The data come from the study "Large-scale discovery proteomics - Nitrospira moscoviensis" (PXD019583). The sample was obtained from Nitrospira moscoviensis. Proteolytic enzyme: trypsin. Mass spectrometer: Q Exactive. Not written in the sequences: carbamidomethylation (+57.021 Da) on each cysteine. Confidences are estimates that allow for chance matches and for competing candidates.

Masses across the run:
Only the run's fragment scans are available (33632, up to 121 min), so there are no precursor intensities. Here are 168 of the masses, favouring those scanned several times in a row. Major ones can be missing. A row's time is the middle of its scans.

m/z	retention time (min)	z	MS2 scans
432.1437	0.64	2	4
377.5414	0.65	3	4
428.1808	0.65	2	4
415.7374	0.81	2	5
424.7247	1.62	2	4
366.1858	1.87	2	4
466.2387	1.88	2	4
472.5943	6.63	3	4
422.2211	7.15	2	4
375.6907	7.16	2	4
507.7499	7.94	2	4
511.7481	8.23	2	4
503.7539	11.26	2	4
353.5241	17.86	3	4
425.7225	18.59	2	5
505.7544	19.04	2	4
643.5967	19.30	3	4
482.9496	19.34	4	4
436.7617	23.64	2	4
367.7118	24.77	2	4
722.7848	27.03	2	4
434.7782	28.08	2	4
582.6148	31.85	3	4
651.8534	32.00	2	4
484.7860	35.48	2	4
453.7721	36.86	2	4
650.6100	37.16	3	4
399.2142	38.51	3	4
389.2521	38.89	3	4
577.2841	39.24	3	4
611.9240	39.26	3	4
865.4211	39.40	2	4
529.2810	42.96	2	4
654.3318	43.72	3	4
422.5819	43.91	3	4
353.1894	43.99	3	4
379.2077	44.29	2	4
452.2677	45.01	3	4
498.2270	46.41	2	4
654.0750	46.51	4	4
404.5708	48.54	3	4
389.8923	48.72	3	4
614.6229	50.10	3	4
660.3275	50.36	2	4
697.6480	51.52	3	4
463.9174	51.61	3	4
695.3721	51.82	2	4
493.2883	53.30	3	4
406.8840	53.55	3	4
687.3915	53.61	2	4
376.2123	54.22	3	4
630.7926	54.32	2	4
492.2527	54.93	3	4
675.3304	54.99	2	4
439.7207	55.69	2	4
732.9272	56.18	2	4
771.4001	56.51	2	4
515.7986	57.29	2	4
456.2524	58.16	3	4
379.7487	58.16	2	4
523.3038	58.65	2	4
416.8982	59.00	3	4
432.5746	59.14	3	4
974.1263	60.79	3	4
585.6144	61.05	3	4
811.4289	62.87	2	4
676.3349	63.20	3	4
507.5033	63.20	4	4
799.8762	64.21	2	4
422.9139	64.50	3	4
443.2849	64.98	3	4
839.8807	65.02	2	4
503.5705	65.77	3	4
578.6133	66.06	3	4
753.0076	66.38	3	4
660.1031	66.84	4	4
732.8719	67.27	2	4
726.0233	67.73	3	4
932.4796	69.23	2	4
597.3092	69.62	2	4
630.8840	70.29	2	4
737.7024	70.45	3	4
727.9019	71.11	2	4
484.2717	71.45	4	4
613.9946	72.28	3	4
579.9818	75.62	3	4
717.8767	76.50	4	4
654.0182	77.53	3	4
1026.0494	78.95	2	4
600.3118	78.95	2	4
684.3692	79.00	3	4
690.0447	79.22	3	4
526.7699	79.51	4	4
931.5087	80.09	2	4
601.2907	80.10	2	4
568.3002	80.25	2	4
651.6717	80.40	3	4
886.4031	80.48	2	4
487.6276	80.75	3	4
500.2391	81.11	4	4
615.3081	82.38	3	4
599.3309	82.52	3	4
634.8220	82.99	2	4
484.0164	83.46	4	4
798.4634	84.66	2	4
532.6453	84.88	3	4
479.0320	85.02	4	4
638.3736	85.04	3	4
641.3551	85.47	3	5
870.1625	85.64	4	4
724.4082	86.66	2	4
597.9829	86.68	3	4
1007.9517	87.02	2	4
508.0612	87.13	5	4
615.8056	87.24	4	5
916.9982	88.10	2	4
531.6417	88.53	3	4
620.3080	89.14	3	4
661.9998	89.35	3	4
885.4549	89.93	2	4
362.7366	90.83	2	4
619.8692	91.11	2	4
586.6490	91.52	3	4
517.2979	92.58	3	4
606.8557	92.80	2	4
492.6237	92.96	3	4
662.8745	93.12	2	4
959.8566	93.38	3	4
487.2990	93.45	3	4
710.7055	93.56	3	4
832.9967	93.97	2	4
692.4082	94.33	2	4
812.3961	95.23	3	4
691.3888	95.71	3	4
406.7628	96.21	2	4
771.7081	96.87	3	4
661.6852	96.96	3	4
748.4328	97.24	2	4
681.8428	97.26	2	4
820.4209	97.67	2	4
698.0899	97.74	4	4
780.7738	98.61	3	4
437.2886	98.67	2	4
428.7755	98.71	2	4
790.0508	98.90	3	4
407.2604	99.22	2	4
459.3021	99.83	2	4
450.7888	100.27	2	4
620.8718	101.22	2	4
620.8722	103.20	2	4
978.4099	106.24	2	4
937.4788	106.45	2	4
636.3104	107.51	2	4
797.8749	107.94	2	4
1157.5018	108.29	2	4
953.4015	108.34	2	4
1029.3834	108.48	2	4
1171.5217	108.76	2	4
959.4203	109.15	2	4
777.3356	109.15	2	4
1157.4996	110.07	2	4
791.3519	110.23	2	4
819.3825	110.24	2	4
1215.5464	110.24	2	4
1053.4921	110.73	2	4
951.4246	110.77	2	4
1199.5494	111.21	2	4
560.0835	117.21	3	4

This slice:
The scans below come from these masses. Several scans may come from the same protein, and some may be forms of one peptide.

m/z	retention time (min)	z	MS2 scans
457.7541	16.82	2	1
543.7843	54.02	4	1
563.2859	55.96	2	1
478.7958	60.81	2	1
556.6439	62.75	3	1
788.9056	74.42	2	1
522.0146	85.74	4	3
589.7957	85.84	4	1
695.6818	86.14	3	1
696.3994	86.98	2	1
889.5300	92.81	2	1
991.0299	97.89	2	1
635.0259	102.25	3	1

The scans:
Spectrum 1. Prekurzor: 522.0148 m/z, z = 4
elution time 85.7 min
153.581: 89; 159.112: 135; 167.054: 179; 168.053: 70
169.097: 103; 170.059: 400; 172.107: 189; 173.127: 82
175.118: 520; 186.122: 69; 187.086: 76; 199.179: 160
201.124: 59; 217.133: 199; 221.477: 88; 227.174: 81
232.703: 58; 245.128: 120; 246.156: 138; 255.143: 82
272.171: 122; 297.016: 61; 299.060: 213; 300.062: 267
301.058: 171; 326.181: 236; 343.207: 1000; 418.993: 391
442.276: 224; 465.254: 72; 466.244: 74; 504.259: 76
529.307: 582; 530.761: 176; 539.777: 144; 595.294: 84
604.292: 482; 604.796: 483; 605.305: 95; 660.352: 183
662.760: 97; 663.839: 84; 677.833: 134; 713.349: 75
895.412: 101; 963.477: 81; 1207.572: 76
Labelled peaks:
y1 +R 175.118
y2 +A 246.156
y3 +P 343.207
y3(2+) 172.107
y4 +V 442.276
y5 +S 529.307
y6 +M 660.352
b2 +FP 245.128
b8(2+) 504.259
b9(2+) +A 539.777
b10 +E 1207.572
b10(2+) 604.292
b11(2+) +F 677.833
b12(2+) +A 713.349
y3-17 326.181
y10-18(2+) 530.761
b10-18(2+) 595.294
a2 217.133
int PA 169.097
b10(2+) M+1 604.796
Call: FPFLDHHLAEFAMSVPAR (prob. 0.99)
Source protein: asparagine synthase (glutamine-hydrolyzing) (NITMOv2_3390, A0A0K2GGN6)

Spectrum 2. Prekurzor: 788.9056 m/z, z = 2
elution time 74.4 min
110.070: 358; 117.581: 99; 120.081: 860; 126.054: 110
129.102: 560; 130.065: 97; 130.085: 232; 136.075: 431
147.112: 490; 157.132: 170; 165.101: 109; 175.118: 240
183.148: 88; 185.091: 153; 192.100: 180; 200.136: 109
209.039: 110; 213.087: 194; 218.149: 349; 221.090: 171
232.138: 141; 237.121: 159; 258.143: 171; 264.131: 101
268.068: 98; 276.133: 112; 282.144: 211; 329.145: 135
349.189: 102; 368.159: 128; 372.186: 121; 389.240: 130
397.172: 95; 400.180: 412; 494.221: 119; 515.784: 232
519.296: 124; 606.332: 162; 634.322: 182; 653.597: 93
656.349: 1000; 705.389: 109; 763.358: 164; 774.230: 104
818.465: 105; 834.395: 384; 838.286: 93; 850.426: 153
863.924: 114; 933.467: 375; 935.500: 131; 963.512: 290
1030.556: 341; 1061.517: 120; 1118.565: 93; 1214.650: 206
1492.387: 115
Labelled peaks:
y1 +K 147.112
y2 +A 218.149
y3 +M 349.189
y5 +GL 519.296
y6 +S 606.332
y7 +V 705.389
y8 +L 818.465
y10 +PD 1030.556
y10(2+) 515.784
y12 +PS 1214.650
y13(2+) +P 656.349
y1-18 129.102
y1-17 130.085
a2 237.121
int SGL 258.143
int PPS 282.144
int PSPD 397.172
int PPSPD 494.221
immonium Y 136.075
Call: YTPPSPDLVSGLMAK selected as M+1 (prob. 0.99)
Source protein: Fido domain-containing protein (NITMOv2_4368, A0A0K2GIP9)

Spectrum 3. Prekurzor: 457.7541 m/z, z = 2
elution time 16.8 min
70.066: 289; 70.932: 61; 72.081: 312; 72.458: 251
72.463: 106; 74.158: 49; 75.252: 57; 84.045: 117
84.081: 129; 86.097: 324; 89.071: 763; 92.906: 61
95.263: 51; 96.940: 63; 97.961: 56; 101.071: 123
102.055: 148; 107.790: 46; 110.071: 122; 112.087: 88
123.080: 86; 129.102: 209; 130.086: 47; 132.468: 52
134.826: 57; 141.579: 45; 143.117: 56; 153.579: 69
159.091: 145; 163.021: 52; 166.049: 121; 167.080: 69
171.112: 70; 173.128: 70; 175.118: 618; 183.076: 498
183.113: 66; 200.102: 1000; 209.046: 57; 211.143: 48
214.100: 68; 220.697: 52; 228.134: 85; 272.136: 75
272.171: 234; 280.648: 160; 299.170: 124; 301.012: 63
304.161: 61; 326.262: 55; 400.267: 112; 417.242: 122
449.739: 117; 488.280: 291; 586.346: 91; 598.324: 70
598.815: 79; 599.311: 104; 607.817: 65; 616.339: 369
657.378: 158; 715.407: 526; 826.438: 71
Labelled peaks:
y1 +R 175.118
y2 +E 304.161
y3 +L 417.242
y4 +A 488.280
y5 +Q 616.339
y6 +V 715.407
b2 +AQ 200.102
b3 +V 299.170
y5-18 598.324
y5-17 599.311
y7-17 826.438
b2-17 183.076
int QV 228.134
immonium V 72.081
immonium E-18 84.045
immonium L/I 86.097
immonium Q 101.071
immonium E 102.055
immonium R-17 112.087
Call: AQVQALER (prob. 0.99)
Source protein: Hydrogenase nickel incorporation protein (hypB, A0A088ND36)

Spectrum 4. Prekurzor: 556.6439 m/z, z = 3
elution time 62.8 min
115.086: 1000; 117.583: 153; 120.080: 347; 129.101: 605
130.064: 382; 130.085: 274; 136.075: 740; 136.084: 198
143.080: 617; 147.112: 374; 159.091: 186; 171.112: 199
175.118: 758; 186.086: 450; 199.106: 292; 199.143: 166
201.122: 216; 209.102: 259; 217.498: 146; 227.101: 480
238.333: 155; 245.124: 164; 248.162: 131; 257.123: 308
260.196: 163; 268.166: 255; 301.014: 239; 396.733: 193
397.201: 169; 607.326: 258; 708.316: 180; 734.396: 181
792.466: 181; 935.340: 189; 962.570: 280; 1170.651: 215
Labelled peaks:
y1 +K 147.112
y2 +L 260.196
y6 792.466
y6(2+) 396.733
y8 +AV 962.570
y10 +AH 1170.651
b2 +AA 143.080
y1-18 129.101
y1-17 130.085
a2 115.086
int AGQ 257.123
immonium Y 136.075
Call: AAGQAVAHAVLQQYLK (prob. 0.90)
Source protein: asparagine synthase (glutamine-hydrolyzing) (NITMOv2_3390, A0A0K2GGN6)

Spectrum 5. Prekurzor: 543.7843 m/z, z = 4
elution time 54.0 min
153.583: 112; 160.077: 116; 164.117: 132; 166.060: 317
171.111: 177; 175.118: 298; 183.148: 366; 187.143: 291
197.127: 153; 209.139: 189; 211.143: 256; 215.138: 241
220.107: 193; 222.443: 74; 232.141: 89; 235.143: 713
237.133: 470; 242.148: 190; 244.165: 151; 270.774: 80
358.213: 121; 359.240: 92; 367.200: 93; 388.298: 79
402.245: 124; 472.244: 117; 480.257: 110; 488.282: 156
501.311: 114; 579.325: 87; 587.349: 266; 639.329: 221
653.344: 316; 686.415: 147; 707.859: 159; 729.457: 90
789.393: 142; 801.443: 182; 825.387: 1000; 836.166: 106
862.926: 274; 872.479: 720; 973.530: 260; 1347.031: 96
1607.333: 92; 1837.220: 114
Labelled peaks:
y1 +R 175.118
y4 +FAS 480.257
y5 +V 579.325
y11(2+) 639.329
y12(2+) +H 707.859
y12(3+) 472.244
y13(2+) +Y 789.393
y14(2+) +F 862.926
b2 +VH 237.133
a2 209.139
int PIF 358.213
int QLVF 488.282
Call: VHPIFYHADRDQLVFASR selected as M+1 (prob. 0.90)
Source protein: asparagine synthase (glutamine-hydrolyzing) (NITMOv2_3390, A0A0K2GGN6)

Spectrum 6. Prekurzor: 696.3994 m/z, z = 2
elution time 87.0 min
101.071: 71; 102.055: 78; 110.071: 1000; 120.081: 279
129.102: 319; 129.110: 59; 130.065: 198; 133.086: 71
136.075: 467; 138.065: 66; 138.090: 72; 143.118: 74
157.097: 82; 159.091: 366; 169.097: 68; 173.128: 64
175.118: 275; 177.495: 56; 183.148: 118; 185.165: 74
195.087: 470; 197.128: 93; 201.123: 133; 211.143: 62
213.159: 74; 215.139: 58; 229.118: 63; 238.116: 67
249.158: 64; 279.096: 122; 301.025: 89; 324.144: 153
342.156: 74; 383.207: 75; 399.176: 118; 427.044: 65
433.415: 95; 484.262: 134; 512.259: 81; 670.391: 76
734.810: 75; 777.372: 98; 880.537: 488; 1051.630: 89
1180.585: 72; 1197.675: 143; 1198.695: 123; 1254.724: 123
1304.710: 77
Labelled peaks:
y1 +R 175.118
y5 670.391
y7 +PI 880.537
y11 1254.724
b2 +HG 195.087
b3 +F 342.156
b4 +G 399.176
b5 +L 512.259
b3-18 324.144
a5 484.262
int LP-28 183.148
int PV 197.128
int LP 211.143
int PVW 383.207
immonium H 110.071
immonium F 120.081
immonium W 159.091
Call: HGFGLPIPVWLR (prob. 0.99)
Source protein: asparagine synthase (glutamine-hydrolyzing) (NITMOv2_3390, A0A0K2GGN6)

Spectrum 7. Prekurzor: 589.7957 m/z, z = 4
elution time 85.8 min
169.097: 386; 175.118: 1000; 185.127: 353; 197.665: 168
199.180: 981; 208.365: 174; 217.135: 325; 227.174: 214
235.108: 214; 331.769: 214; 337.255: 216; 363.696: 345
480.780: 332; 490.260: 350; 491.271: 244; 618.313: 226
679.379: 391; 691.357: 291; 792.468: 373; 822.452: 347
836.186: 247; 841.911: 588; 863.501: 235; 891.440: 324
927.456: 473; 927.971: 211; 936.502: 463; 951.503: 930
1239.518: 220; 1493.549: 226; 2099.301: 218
Labelled peaks:
y1 +R 175.118
y4 +VTD 490.260
y6(2+) +HV 363.696
y12(2+) 691.357
y14(2+) +WD 841.911
y15(2+) +V 891.440
y16(3+) +A 618.313
y7-17 822.452
Call: GDFAIAVWDGREEALHVVTDR (prob. 0.90)
Source protein: asparagine synthase (glutamine-hydrolyzing) (NITMOv2_3390, A0A0K2GGN6)

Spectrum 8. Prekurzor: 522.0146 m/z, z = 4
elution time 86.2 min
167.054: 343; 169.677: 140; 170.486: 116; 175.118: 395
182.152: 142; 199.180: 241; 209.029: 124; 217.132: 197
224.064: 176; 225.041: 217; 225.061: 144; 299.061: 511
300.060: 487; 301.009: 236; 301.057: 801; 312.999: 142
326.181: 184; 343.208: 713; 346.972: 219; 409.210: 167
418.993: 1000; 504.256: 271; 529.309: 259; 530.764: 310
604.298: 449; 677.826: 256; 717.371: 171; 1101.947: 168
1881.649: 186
Same precursor as scan 1 and at about the same time. Recurring here: that scan's b8(2+), b10(2+), b11(2+), y1, y3 and y5.
Labelled peaks:
y1 +R 175.118
y3 +PA 343.208
y5 +SV 529.309
b8(2+) 504.256
b10(2+) +AE 604.298
b11(2+) +F 677.826
y3-17 326.181
b9-18(2+) 530.764
a2 217.132
Call: FPFLDHHLAEFAMSVPAR (prob. 0.90)
Source protein: asparagine synthase (glutamine-hydrolyzing) (NITMOv2_3390, A0A0K2GGN6)

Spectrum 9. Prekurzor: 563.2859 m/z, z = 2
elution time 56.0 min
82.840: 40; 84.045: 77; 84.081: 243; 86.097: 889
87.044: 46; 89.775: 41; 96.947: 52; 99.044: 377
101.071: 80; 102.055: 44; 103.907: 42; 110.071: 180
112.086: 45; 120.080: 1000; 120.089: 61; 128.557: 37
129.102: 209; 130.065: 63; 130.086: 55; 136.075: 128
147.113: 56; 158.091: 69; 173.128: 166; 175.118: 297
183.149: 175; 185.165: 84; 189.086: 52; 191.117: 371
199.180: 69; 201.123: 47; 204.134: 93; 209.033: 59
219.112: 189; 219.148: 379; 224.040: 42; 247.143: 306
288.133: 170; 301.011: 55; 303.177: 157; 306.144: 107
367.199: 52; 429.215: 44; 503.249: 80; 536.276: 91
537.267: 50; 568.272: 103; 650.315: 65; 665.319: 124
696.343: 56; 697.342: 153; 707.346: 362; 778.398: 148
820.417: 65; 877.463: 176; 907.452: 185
Labelled peaks:
y1 +R 175.118
y2 +Q 303.177
y4 +AE 503.249
y5 +F 650.315
y6 +G 707.346
y7 +I 820.417
y8 +S 907.452
b2 +AF 219.112
b3 +S 306.144
y1-17 158.091
b3-18 288.133
a2 191.117
int SI-28 173.128
int SI 201.123
immonium E-18 84.045
immonium L/I 86.097
immonium Q 101.071
immonium E 102.055
immonium R-17 112.086
immonium F 120.080
Call: AFSIGFAEQR (prob. 0.99)
Source protein: asparagine synthase (glutamine-hydrolyzing) (NITMOv2_3390, A0A0K2GGN6)

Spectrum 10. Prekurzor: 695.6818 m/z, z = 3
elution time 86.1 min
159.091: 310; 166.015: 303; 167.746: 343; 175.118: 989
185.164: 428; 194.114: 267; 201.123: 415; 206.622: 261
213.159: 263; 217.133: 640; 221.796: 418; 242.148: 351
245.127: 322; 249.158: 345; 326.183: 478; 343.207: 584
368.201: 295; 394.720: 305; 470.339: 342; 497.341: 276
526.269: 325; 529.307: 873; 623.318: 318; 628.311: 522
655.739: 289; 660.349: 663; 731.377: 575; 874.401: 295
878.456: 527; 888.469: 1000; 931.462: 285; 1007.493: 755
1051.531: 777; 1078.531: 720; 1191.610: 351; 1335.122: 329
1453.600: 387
The same neutral mass as scan 8, in a different charge state and at about the same time. The peaks in common include that scan's y1, y3 and y5.
Labelled peaks:
y1 +R 175.118
y3 +PA 343.207
y5 +SV 529.307
y6 +M 660.349
y7 +A 731.377
y8 +F 878.456
y11 +LAE 1191.610
b2 +FP 245.127
b8 1007.493
b9 +A 1078.531
y3-17 326.183
a2 217.133
Call: FPFLDHHLAEFAMSVPAR (prob. 0.99)
Source protein: asparagine synthase (glutamine-hydrolyzing) (NITMOv2_3390, A0A0K2GGN6)

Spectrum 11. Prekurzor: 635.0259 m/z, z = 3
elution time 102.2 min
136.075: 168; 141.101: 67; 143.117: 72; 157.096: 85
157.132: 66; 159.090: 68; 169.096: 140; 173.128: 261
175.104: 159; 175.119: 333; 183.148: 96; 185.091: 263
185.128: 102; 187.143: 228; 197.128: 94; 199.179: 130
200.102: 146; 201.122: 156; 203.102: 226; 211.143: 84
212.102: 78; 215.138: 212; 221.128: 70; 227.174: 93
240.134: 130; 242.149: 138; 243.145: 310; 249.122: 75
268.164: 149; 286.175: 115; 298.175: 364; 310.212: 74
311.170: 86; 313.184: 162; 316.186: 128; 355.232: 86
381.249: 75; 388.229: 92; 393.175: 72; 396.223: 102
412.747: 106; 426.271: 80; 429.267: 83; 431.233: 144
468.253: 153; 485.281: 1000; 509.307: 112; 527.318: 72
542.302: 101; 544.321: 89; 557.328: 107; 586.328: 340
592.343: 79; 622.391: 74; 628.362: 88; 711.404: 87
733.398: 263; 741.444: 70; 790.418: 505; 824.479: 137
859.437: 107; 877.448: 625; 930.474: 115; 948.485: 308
Labelled peaks:
y1 +R 175.119
y4 +AAA 388.229
y5 +P 485.281
y5(2+) 243.145
y6 +T 586.328
y7 +F 733.398
y8 +G 790.418
y9 +S 877.448
y10 +A 948.485
b2 +TT 203.102
b3 +L 316.186
b4 +L 429.267
b5 +Q 557.328
b6 +A 628.362
b7 +I 741.444
y5-17 468.253
y9-18 859.437
y10-18 930.474
b2-18 185.091
b3-18 298.175
b8-18 824.479
int PA-28 141.101
int AI-28 157.132
int PA 169.096
int AI 185.128
int TL-28 187.143
int TL-18 197.128
int LL-28 199.179
int QA 200.102
int TL 215.138
int FT-28 221.128
int LL 227.174
int PAA 240.134
int LQ 242.149
int FT 249.122
int AIT-18 268.164
int AIT 286.175
int PAAA 311.170
int LQA 313.184
int LLQ 355.232
int SGFT 393.175
int LLQA 426.271
Call: TTLLQAITLASGFTPAAAR (prob. 0.99)
Source protein: Putative Polysaccharide export protein (NITMOv2_3416, A0A0K2GFS0)

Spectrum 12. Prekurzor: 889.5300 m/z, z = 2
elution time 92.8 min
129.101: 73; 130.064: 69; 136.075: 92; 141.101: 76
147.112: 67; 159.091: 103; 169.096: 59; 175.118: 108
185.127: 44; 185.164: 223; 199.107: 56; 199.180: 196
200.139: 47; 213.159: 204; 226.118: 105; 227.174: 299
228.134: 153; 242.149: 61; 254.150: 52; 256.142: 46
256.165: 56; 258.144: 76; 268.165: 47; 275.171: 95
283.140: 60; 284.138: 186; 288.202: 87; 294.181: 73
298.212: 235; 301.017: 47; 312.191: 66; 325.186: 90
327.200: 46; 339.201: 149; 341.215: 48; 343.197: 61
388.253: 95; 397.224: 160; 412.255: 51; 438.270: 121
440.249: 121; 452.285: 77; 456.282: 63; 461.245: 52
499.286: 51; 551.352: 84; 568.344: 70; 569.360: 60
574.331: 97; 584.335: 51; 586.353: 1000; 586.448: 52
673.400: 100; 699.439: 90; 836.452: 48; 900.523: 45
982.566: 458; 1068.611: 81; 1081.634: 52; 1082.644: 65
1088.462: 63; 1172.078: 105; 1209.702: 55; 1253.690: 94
Labelled peaks:
y1 +K 147.112
y2 +Q 275.171
y3 +L 388.253
y5 +PT 586.353
y6 +I 699.439
y8 +PW 982.566
y9 +V 1081.634
y10 +Q 1209.702
b2 +IL 227.174
b3 +A 298.212
b6 +ATV 569.360
y1-18 129.101
y2-17 258.144
y5-18 568.344
b5-18 452.285
b6-18 551.352
a2 199.180
int LA 185.127
int PT 199.107
int VQ-28 200.139
int VQ 228.134
int LQ 242.149
int PW-28 256.142
int LAA 256.165
int PW 284.138
int IPT-18 294.181
int IPT 312.191
int QVP 325.186
int VQV 327.200
int TLQ 343.197
int PWI 397.224
int PTLQ 440.249
immonium W 159.091
y9 M+1 1082.644
Call: ILAATVQVPWIPTLQK (prob. 0.99)
Source protein: Fido domain-containing protein (NITMOv2_4368, A0A0K2GIP9)

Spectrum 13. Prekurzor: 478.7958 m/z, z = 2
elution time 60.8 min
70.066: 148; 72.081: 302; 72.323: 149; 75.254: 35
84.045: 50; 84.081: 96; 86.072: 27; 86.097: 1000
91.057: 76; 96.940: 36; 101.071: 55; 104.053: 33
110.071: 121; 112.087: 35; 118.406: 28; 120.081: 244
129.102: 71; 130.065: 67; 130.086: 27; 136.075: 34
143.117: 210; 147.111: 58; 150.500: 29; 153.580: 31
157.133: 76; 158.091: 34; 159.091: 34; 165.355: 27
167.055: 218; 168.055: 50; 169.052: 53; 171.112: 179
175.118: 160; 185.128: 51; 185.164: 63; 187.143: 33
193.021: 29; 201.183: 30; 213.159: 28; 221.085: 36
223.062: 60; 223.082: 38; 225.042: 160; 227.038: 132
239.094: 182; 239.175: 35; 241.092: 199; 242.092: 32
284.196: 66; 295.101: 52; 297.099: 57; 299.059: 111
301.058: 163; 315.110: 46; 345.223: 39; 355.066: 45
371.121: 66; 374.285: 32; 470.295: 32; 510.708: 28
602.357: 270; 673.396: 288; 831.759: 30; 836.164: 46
Labelled peaks:
y1 +R 175.118
y3 +LG 345.223
y6 +GSL 602.357
y7 +A 673.396
b2 +GL 171.112
b3 +L 284.196
y1-17 158.091
a2 143.117
immonium L/I 86.097
immonium R-17 112.087
Call: GLLAGSLLGR (prob. 0.65)
Source protein: asparagine synthase (glutamine-hydrolyzing) (NITMOv2_3390, A0A0K2GGN6), if the peptide is right

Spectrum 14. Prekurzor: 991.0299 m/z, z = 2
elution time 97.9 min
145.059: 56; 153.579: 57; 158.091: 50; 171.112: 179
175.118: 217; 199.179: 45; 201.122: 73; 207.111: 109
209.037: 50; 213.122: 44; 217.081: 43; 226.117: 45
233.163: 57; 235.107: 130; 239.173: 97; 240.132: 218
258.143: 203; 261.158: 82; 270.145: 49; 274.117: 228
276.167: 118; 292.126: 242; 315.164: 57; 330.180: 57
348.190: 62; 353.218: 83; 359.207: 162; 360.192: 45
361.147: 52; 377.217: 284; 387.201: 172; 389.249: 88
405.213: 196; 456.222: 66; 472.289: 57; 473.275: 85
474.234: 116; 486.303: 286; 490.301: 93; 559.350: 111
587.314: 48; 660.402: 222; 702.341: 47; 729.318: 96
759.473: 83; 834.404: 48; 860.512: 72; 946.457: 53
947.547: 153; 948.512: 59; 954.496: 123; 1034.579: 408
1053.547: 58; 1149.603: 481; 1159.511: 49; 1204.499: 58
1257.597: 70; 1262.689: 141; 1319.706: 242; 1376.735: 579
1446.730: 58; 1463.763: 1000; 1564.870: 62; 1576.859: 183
Labelled peaks:
y1 +R 175.118
y2 +T 276.167
y3 +L 389.249
y5 +GL 559.350
y6 +T 660.402
y7 +V 759.473
y8 +T 860.512
y9 +S 947.547
y10 +S 1034.579
y11 +D 1149.603
y12 +I 1262.689
y13 +G 1319.706
y14 +G 1376.735
y15 +S 1463.763
y16 +L 1576.859
b2 +IG 171.112
b3 +S 258.143
b4 +F 405.213
y1-17 158.091
y15-17 1446.730
b3-18 240.132
b4-18 387.201
b6-18 587.314
a4 377.217
int GS 145.059
int LS 201.122
int SF-28 207.111
int FL-28 233.163
int SF 235.107
int FL 261.158
int GSF-18 274.117
int GSF 292.126
int LSGG 315.164
int SFL-18 330.180
int SFL 348.190
Call: IGSFLSGGIDSSTVTGLLTR (prob. 0.99)
Source protein: asparagine synthase (glutamine-hydrolyzing) (NITMOv2_3390, A0A0K2GGN6)

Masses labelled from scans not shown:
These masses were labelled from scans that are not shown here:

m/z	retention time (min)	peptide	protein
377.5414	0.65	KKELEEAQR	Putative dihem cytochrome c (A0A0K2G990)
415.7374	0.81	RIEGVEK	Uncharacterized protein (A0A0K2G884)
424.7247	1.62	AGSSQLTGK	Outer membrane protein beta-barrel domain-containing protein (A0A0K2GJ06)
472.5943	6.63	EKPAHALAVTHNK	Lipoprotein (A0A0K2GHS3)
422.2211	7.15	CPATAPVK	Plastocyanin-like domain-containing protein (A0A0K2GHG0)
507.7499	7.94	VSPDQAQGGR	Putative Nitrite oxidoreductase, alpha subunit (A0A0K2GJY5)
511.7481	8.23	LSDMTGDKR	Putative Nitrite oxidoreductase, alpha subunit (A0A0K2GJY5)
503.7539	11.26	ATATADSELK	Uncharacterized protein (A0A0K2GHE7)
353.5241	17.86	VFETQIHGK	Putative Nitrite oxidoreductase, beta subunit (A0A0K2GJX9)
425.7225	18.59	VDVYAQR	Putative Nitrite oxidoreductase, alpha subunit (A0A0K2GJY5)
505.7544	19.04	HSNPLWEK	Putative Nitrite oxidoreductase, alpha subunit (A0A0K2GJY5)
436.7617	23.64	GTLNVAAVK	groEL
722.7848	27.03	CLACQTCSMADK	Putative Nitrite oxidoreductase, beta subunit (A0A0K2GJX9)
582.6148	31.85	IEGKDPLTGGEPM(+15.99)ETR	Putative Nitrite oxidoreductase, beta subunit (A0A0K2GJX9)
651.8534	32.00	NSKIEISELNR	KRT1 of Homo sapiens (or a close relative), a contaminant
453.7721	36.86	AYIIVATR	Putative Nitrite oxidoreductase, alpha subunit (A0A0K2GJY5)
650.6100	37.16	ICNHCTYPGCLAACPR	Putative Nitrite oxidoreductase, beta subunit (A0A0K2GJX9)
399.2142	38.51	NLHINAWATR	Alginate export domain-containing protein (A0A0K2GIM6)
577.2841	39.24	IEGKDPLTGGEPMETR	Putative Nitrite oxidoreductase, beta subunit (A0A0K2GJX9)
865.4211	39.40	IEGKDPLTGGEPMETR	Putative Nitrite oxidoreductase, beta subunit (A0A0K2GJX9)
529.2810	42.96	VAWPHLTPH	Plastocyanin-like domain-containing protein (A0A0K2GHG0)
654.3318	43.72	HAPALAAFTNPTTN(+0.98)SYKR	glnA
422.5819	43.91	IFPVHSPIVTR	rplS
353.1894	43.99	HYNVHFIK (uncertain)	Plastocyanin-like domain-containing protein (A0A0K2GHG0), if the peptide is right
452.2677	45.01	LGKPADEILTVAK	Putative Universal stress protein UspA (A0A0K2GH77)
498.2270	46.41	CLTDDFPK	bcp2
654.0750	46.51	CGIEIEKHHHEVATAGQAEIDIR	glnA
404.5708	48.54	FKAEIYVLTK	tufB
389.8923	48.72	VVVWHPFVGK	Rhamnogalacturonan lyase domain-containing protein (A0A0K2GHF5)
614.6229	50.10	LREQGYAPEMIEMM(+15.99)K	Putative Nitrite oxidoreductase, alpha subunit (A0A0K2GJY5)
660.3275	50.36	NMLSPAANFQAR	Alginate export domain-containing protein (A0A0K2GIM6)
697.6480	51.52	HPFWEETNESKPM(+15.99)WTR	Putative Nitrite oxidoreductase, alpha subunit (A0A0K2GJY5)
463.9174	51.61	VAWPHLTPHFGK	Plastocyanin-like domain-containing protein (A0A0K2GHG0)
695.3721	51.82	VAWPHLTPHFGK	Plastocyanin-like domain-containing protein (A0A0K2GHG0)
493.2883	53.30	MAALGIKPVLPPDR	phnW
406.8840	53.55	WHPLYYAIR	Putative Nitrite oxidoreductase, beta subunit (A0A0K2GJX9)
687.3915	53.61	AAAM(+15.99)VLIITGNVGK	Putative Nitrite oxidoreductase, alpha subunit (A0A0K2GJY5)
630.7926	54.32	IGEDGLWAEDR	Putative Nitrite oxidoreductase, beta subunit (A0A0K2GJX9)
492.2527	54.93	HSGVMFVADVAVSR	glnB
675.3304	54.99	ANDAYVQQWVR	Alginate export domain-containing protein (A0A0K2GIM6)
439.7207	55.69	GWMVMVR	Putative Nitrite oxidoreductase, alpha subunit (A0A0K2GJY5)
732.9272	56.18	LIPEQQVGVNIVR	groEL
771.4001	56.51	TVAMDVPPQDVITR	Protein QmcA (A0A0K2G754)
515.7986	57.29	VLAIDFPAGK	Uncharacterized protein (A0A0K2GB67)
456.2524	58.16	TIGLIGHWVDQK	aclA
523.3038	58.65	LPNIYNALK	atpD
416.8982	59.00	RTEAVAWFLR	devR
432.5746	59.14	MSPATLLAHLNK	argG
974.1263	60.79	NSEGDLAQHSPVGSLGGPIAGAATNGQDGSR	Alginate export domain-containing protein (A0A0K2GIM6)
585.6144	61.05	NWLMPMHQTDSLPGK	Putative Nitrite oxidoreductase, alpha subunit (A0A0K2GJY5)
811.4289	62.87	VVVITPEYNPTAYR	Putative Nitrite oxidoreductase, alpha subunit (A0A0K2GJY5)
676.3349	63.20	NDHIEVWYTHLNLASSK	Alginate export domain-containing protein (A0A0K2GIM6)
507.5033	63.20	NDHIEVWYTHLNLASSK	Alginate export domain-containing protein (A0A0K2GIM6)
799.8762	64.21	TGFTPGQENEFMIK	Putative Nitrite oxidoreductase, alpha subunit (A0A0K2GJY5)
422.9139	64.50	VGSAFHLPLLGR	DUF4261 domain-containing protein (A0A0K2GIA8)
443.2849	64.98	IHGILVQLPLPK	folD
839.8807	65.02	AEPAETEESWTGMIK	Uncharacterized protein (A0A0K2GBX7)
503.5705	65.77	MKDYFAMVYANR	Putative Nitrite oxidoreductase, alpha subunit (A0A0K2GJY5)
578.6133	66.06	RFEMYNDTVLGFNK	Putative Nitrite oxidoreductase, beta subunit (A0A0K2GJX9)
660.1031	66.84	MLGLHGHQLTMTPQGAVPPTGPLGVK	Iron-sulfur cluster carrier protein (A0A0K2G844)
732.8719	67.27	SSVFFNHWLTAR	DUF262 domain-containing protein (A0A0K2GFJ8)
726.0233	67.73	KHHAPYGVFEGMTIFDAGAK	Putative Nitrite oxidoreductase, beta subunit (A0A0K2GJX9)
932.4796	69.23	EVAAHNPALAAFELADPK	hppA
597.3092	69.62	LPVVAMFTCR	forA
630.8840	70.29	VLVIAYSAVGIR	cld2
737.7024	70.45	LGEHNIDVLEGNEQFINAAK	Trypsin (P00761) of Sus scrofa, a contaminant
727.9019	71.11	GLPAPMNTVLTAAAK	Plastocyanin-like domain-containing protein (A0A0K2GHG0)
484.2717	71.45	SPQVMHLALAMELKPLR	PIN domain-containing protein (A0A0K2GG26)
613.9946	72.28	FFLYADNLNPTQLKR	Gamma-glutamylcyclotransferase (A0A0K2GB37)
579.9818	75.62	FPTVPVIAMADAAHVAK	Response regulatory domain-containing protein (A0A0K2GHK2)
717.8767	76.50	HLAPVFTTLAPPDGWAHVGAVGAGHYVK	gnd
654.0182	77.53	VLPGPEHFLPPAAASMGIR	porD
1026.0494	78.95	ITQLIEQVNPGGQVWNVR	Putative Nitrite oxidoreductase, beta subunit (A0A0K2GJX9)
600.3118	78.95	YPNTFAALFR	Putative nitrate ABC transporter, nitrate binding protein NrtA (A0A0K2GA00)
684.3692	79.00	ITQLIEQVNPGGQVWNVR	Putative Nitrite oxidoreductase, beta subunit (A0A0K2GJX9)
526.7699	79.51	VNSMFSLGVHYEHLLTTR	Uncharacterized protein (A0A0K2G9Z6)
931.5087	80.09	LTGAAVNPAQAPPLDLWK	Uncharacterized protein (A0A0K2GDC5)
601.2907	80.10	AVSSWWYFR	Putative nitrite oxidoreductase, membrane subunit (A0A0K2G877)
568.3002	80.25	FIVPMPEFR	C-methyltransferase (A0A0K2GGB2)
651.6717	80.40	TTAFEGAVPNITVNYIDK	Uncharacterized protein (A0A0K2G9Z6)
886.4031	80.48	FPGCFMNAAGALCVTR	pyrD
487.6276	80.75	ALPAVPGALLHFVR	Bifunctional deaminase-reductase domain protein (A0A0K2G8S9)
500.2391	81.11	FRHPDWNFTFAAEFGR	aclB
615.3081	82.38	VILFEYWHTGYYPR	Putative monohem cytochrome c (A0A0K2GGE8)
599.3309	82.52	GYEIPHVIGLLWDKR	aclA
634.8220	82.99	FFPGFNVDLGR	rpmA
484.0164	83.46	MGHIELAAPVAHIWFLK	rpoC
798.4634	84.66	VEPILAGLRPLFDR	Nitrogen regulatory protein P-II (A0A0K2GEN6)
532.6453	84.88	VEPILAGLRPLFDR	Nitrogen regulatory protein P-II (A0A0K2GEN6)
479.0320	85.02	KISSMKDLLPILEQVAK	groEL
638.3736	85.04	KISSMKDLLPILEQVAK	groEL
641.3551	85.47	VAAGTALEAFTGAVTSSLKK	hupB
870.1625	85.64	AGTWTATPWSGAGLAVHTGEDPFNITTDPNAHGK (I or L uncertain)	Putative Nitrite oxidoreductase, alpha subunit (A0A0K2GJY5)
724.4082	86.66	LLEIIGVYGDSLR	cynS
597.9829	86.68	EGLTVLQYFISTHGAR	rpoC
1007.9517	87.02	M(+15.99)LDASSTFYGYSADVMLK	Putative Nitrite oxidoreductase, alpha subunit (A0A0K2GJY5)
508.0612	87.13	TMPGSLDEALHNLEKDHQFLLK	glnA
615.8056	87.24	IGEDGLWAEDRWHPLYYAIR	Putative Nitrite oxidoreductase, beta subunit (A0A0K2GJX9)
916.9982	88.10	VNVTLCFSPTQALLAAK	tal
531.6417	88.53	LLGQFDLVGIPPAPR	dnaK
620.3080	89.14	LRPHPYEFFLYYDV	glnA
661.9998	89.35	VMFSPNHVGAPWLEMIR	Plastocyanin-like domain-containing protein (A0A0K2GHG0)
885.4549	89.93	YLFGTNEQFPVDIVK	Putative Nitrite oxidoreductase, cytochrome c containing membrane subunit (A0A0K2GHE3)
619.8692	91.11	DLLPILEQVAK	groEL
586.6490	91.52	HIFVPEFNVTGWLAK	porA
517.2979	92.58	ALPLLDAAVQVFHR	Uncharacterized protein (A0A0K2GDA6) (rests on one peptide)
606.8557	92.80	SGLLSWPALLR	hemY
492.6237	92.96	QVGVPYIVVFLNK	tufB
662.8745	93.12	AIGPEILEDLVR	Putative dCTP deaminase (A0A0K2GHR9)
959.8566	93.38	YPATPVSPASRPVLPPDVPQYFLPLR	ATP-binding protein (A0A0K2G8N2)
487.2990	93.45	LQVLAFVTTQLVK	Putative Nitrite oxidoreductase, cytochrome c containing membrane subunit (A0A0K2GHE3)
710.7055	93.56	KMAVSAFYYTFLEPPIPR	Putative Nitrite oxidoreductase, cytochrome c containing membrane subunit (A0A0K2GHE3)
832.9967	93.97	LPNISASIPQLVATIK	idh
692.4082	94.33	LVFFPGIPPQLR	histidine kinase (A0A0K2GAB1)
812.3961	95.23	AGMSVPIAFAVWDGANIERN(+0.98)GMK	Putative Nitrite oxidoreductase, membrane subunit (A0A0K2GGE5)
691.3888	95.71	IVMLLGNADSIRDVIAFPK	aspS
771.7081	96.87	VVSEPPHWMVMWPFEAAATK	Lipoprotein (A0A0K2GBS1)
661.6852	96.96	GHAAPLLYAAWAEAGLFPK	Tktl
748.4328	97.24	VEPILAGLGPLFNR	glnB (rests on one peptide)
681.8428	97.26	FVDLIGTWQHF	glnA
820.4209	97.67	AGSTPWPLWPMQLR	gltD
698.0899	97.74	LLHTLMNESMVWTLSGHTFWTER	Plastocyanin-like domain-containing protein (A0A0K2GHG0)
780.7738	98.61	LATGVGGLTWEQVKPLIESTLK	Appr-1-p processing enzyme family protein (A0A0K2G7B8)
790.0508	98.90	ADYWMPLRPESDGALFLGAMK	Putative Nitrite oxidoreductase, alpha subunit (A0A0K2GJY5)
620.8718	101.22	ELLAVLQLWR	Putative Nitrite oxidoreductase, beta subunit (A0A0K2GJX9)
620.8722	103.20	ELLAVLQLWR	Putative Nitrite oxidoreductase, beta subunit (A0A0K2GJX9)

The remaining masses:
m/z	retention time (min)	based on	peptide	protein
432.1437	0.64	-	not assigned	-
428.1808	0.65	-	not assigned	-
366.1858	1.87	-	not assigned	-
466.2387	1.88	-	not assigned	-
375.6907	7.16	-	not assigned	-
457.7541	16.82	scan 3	AQVQALER	hypB
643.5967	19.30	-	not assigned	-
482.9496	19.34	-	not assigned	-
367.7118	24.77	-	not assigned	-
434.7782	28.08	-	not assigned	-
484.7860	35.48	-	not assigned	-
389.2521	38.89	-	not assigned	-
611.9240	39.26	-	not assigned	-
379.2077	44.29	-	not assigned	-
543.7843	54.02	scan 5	VHPIFYHADRDQLVFASR selected as M+1	asparagine synthase (glutamine-hydrolyzing) (A0A0K2GGN6)
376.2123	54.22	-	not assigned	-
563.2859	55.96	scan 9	AFSIGFAEQR	asparagine synthase (glutamine-hydrolyzing) (A0A0K2GGN6)
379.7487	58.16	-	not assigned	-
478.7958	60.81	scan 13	GLLAGSLLGR (uncertain)	asparagine synthase (glutamine-hydrolyzing) (A0A0K2GGN6), if the peptide is right
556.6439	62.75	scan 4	AAGQAVAHAVLQQYLK	asparagine synthase (glutamine-hydrolyzing) (A0A0K2GGN6)
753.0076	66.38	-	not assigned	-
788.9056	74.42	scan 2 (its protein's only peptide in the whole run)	YTPPSPDLVSGLMAK selected as M+1	Fido domain-containing protein (A0A0K2GIP9) (rests on one peptide)
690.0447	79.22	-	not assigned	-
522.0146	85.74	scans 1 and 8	FPFLDHHLAEFAMSVPAR	asparagine synthase (glutamine-hydrolyzing) (A0A0K2GGN6)
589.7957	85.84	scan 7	GDFAIAVWDGREEALHVVTDR	asparagine synthase (glutamine-hydrolyzing) (A0A0K2GGN6)
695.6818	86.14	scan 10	FPFLDHHLAEFAMSVPAR	asparagine synthase (glutamine-hydrolyzing) (A0A0K2GGN6)
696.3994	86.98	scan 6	HGFGLPIPVWLR	asparagine synthase (glutamine-hydrolyzing) (A0A0K2GGN6)
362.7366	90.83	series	likely a PEG-type polymer or detergent, one of a series 44.026 Da apart in neutral mass	-
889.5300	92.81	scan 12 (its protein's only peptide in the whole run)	ILAATVQVPWIPTLQK	Fido domain-containing protein (A0A0K2GIP9) (rests on one peptide)
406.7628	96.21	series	likely a PEG-type polymer or detergent, one of a series 44.026 Da apart in neutral mass	-
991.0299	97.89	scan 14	IGSFLSGGIDSSTVTGLLTR	asparagine synthase (glutamine-hydrolyzing) (A0A0K2GGN6)
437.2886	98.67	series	likely a PEG-type polymer or detergent, one of a series 44.026 Da apart in neutral mass	-
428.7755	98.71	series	likely a PEG-type polymer or detergent, one of a series 44.026 Da apart in neutral mass	-
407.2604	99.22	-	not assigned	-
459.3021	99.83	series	likely a PEG-type polymer or detergent, one of a series 44.026 Da apart in neutral mass	-
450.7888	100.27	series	likely a PEG-type polymer or detergent, one of a series 44.026 Da apart in neutral mass	-
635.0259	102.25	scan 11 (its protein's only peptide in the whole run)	TTLLQAITLASGFTPAAAR	Putative Polysaccharide export protein (A0A0K2GFS0) (rests on one peptide)
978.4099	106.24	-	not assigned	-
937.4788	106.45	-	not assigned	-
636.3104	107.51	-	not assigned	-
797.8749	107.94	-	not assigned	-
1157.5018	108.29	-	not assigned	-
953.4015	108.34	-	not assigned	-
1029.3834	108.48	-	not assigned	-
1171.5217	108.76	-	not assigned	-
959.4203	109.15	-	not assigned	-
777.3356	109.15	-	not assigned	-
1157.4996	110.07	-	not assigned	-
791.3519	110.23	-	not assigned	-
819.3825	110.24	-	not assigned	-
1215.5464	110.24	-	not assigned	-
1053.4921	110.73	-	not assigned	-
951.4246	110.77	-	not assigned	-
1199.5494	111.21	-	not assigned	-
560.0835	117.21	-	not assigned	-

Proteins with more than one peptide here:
- Scans 1, 4, 5, 6, 7, 8, 9, 10 and 14: 7 peptides of asparagine synthase (glutamine-hydrolyzing) (NITMOv2_3390, A0A0K2GGN6). These scans cover residues 84-99, 110-130, 133-150, 250-269, 277-286, 502-519 and 549-560 of its 628 residues. Scan 13 may belong here too.
- Scans 2 and 12: 2 peptides of Fido domain-containing protein (NITMOv2_4368, A0A0K2GIP9). These scans cover residues 27-42 and 139-153 of its 334 residues.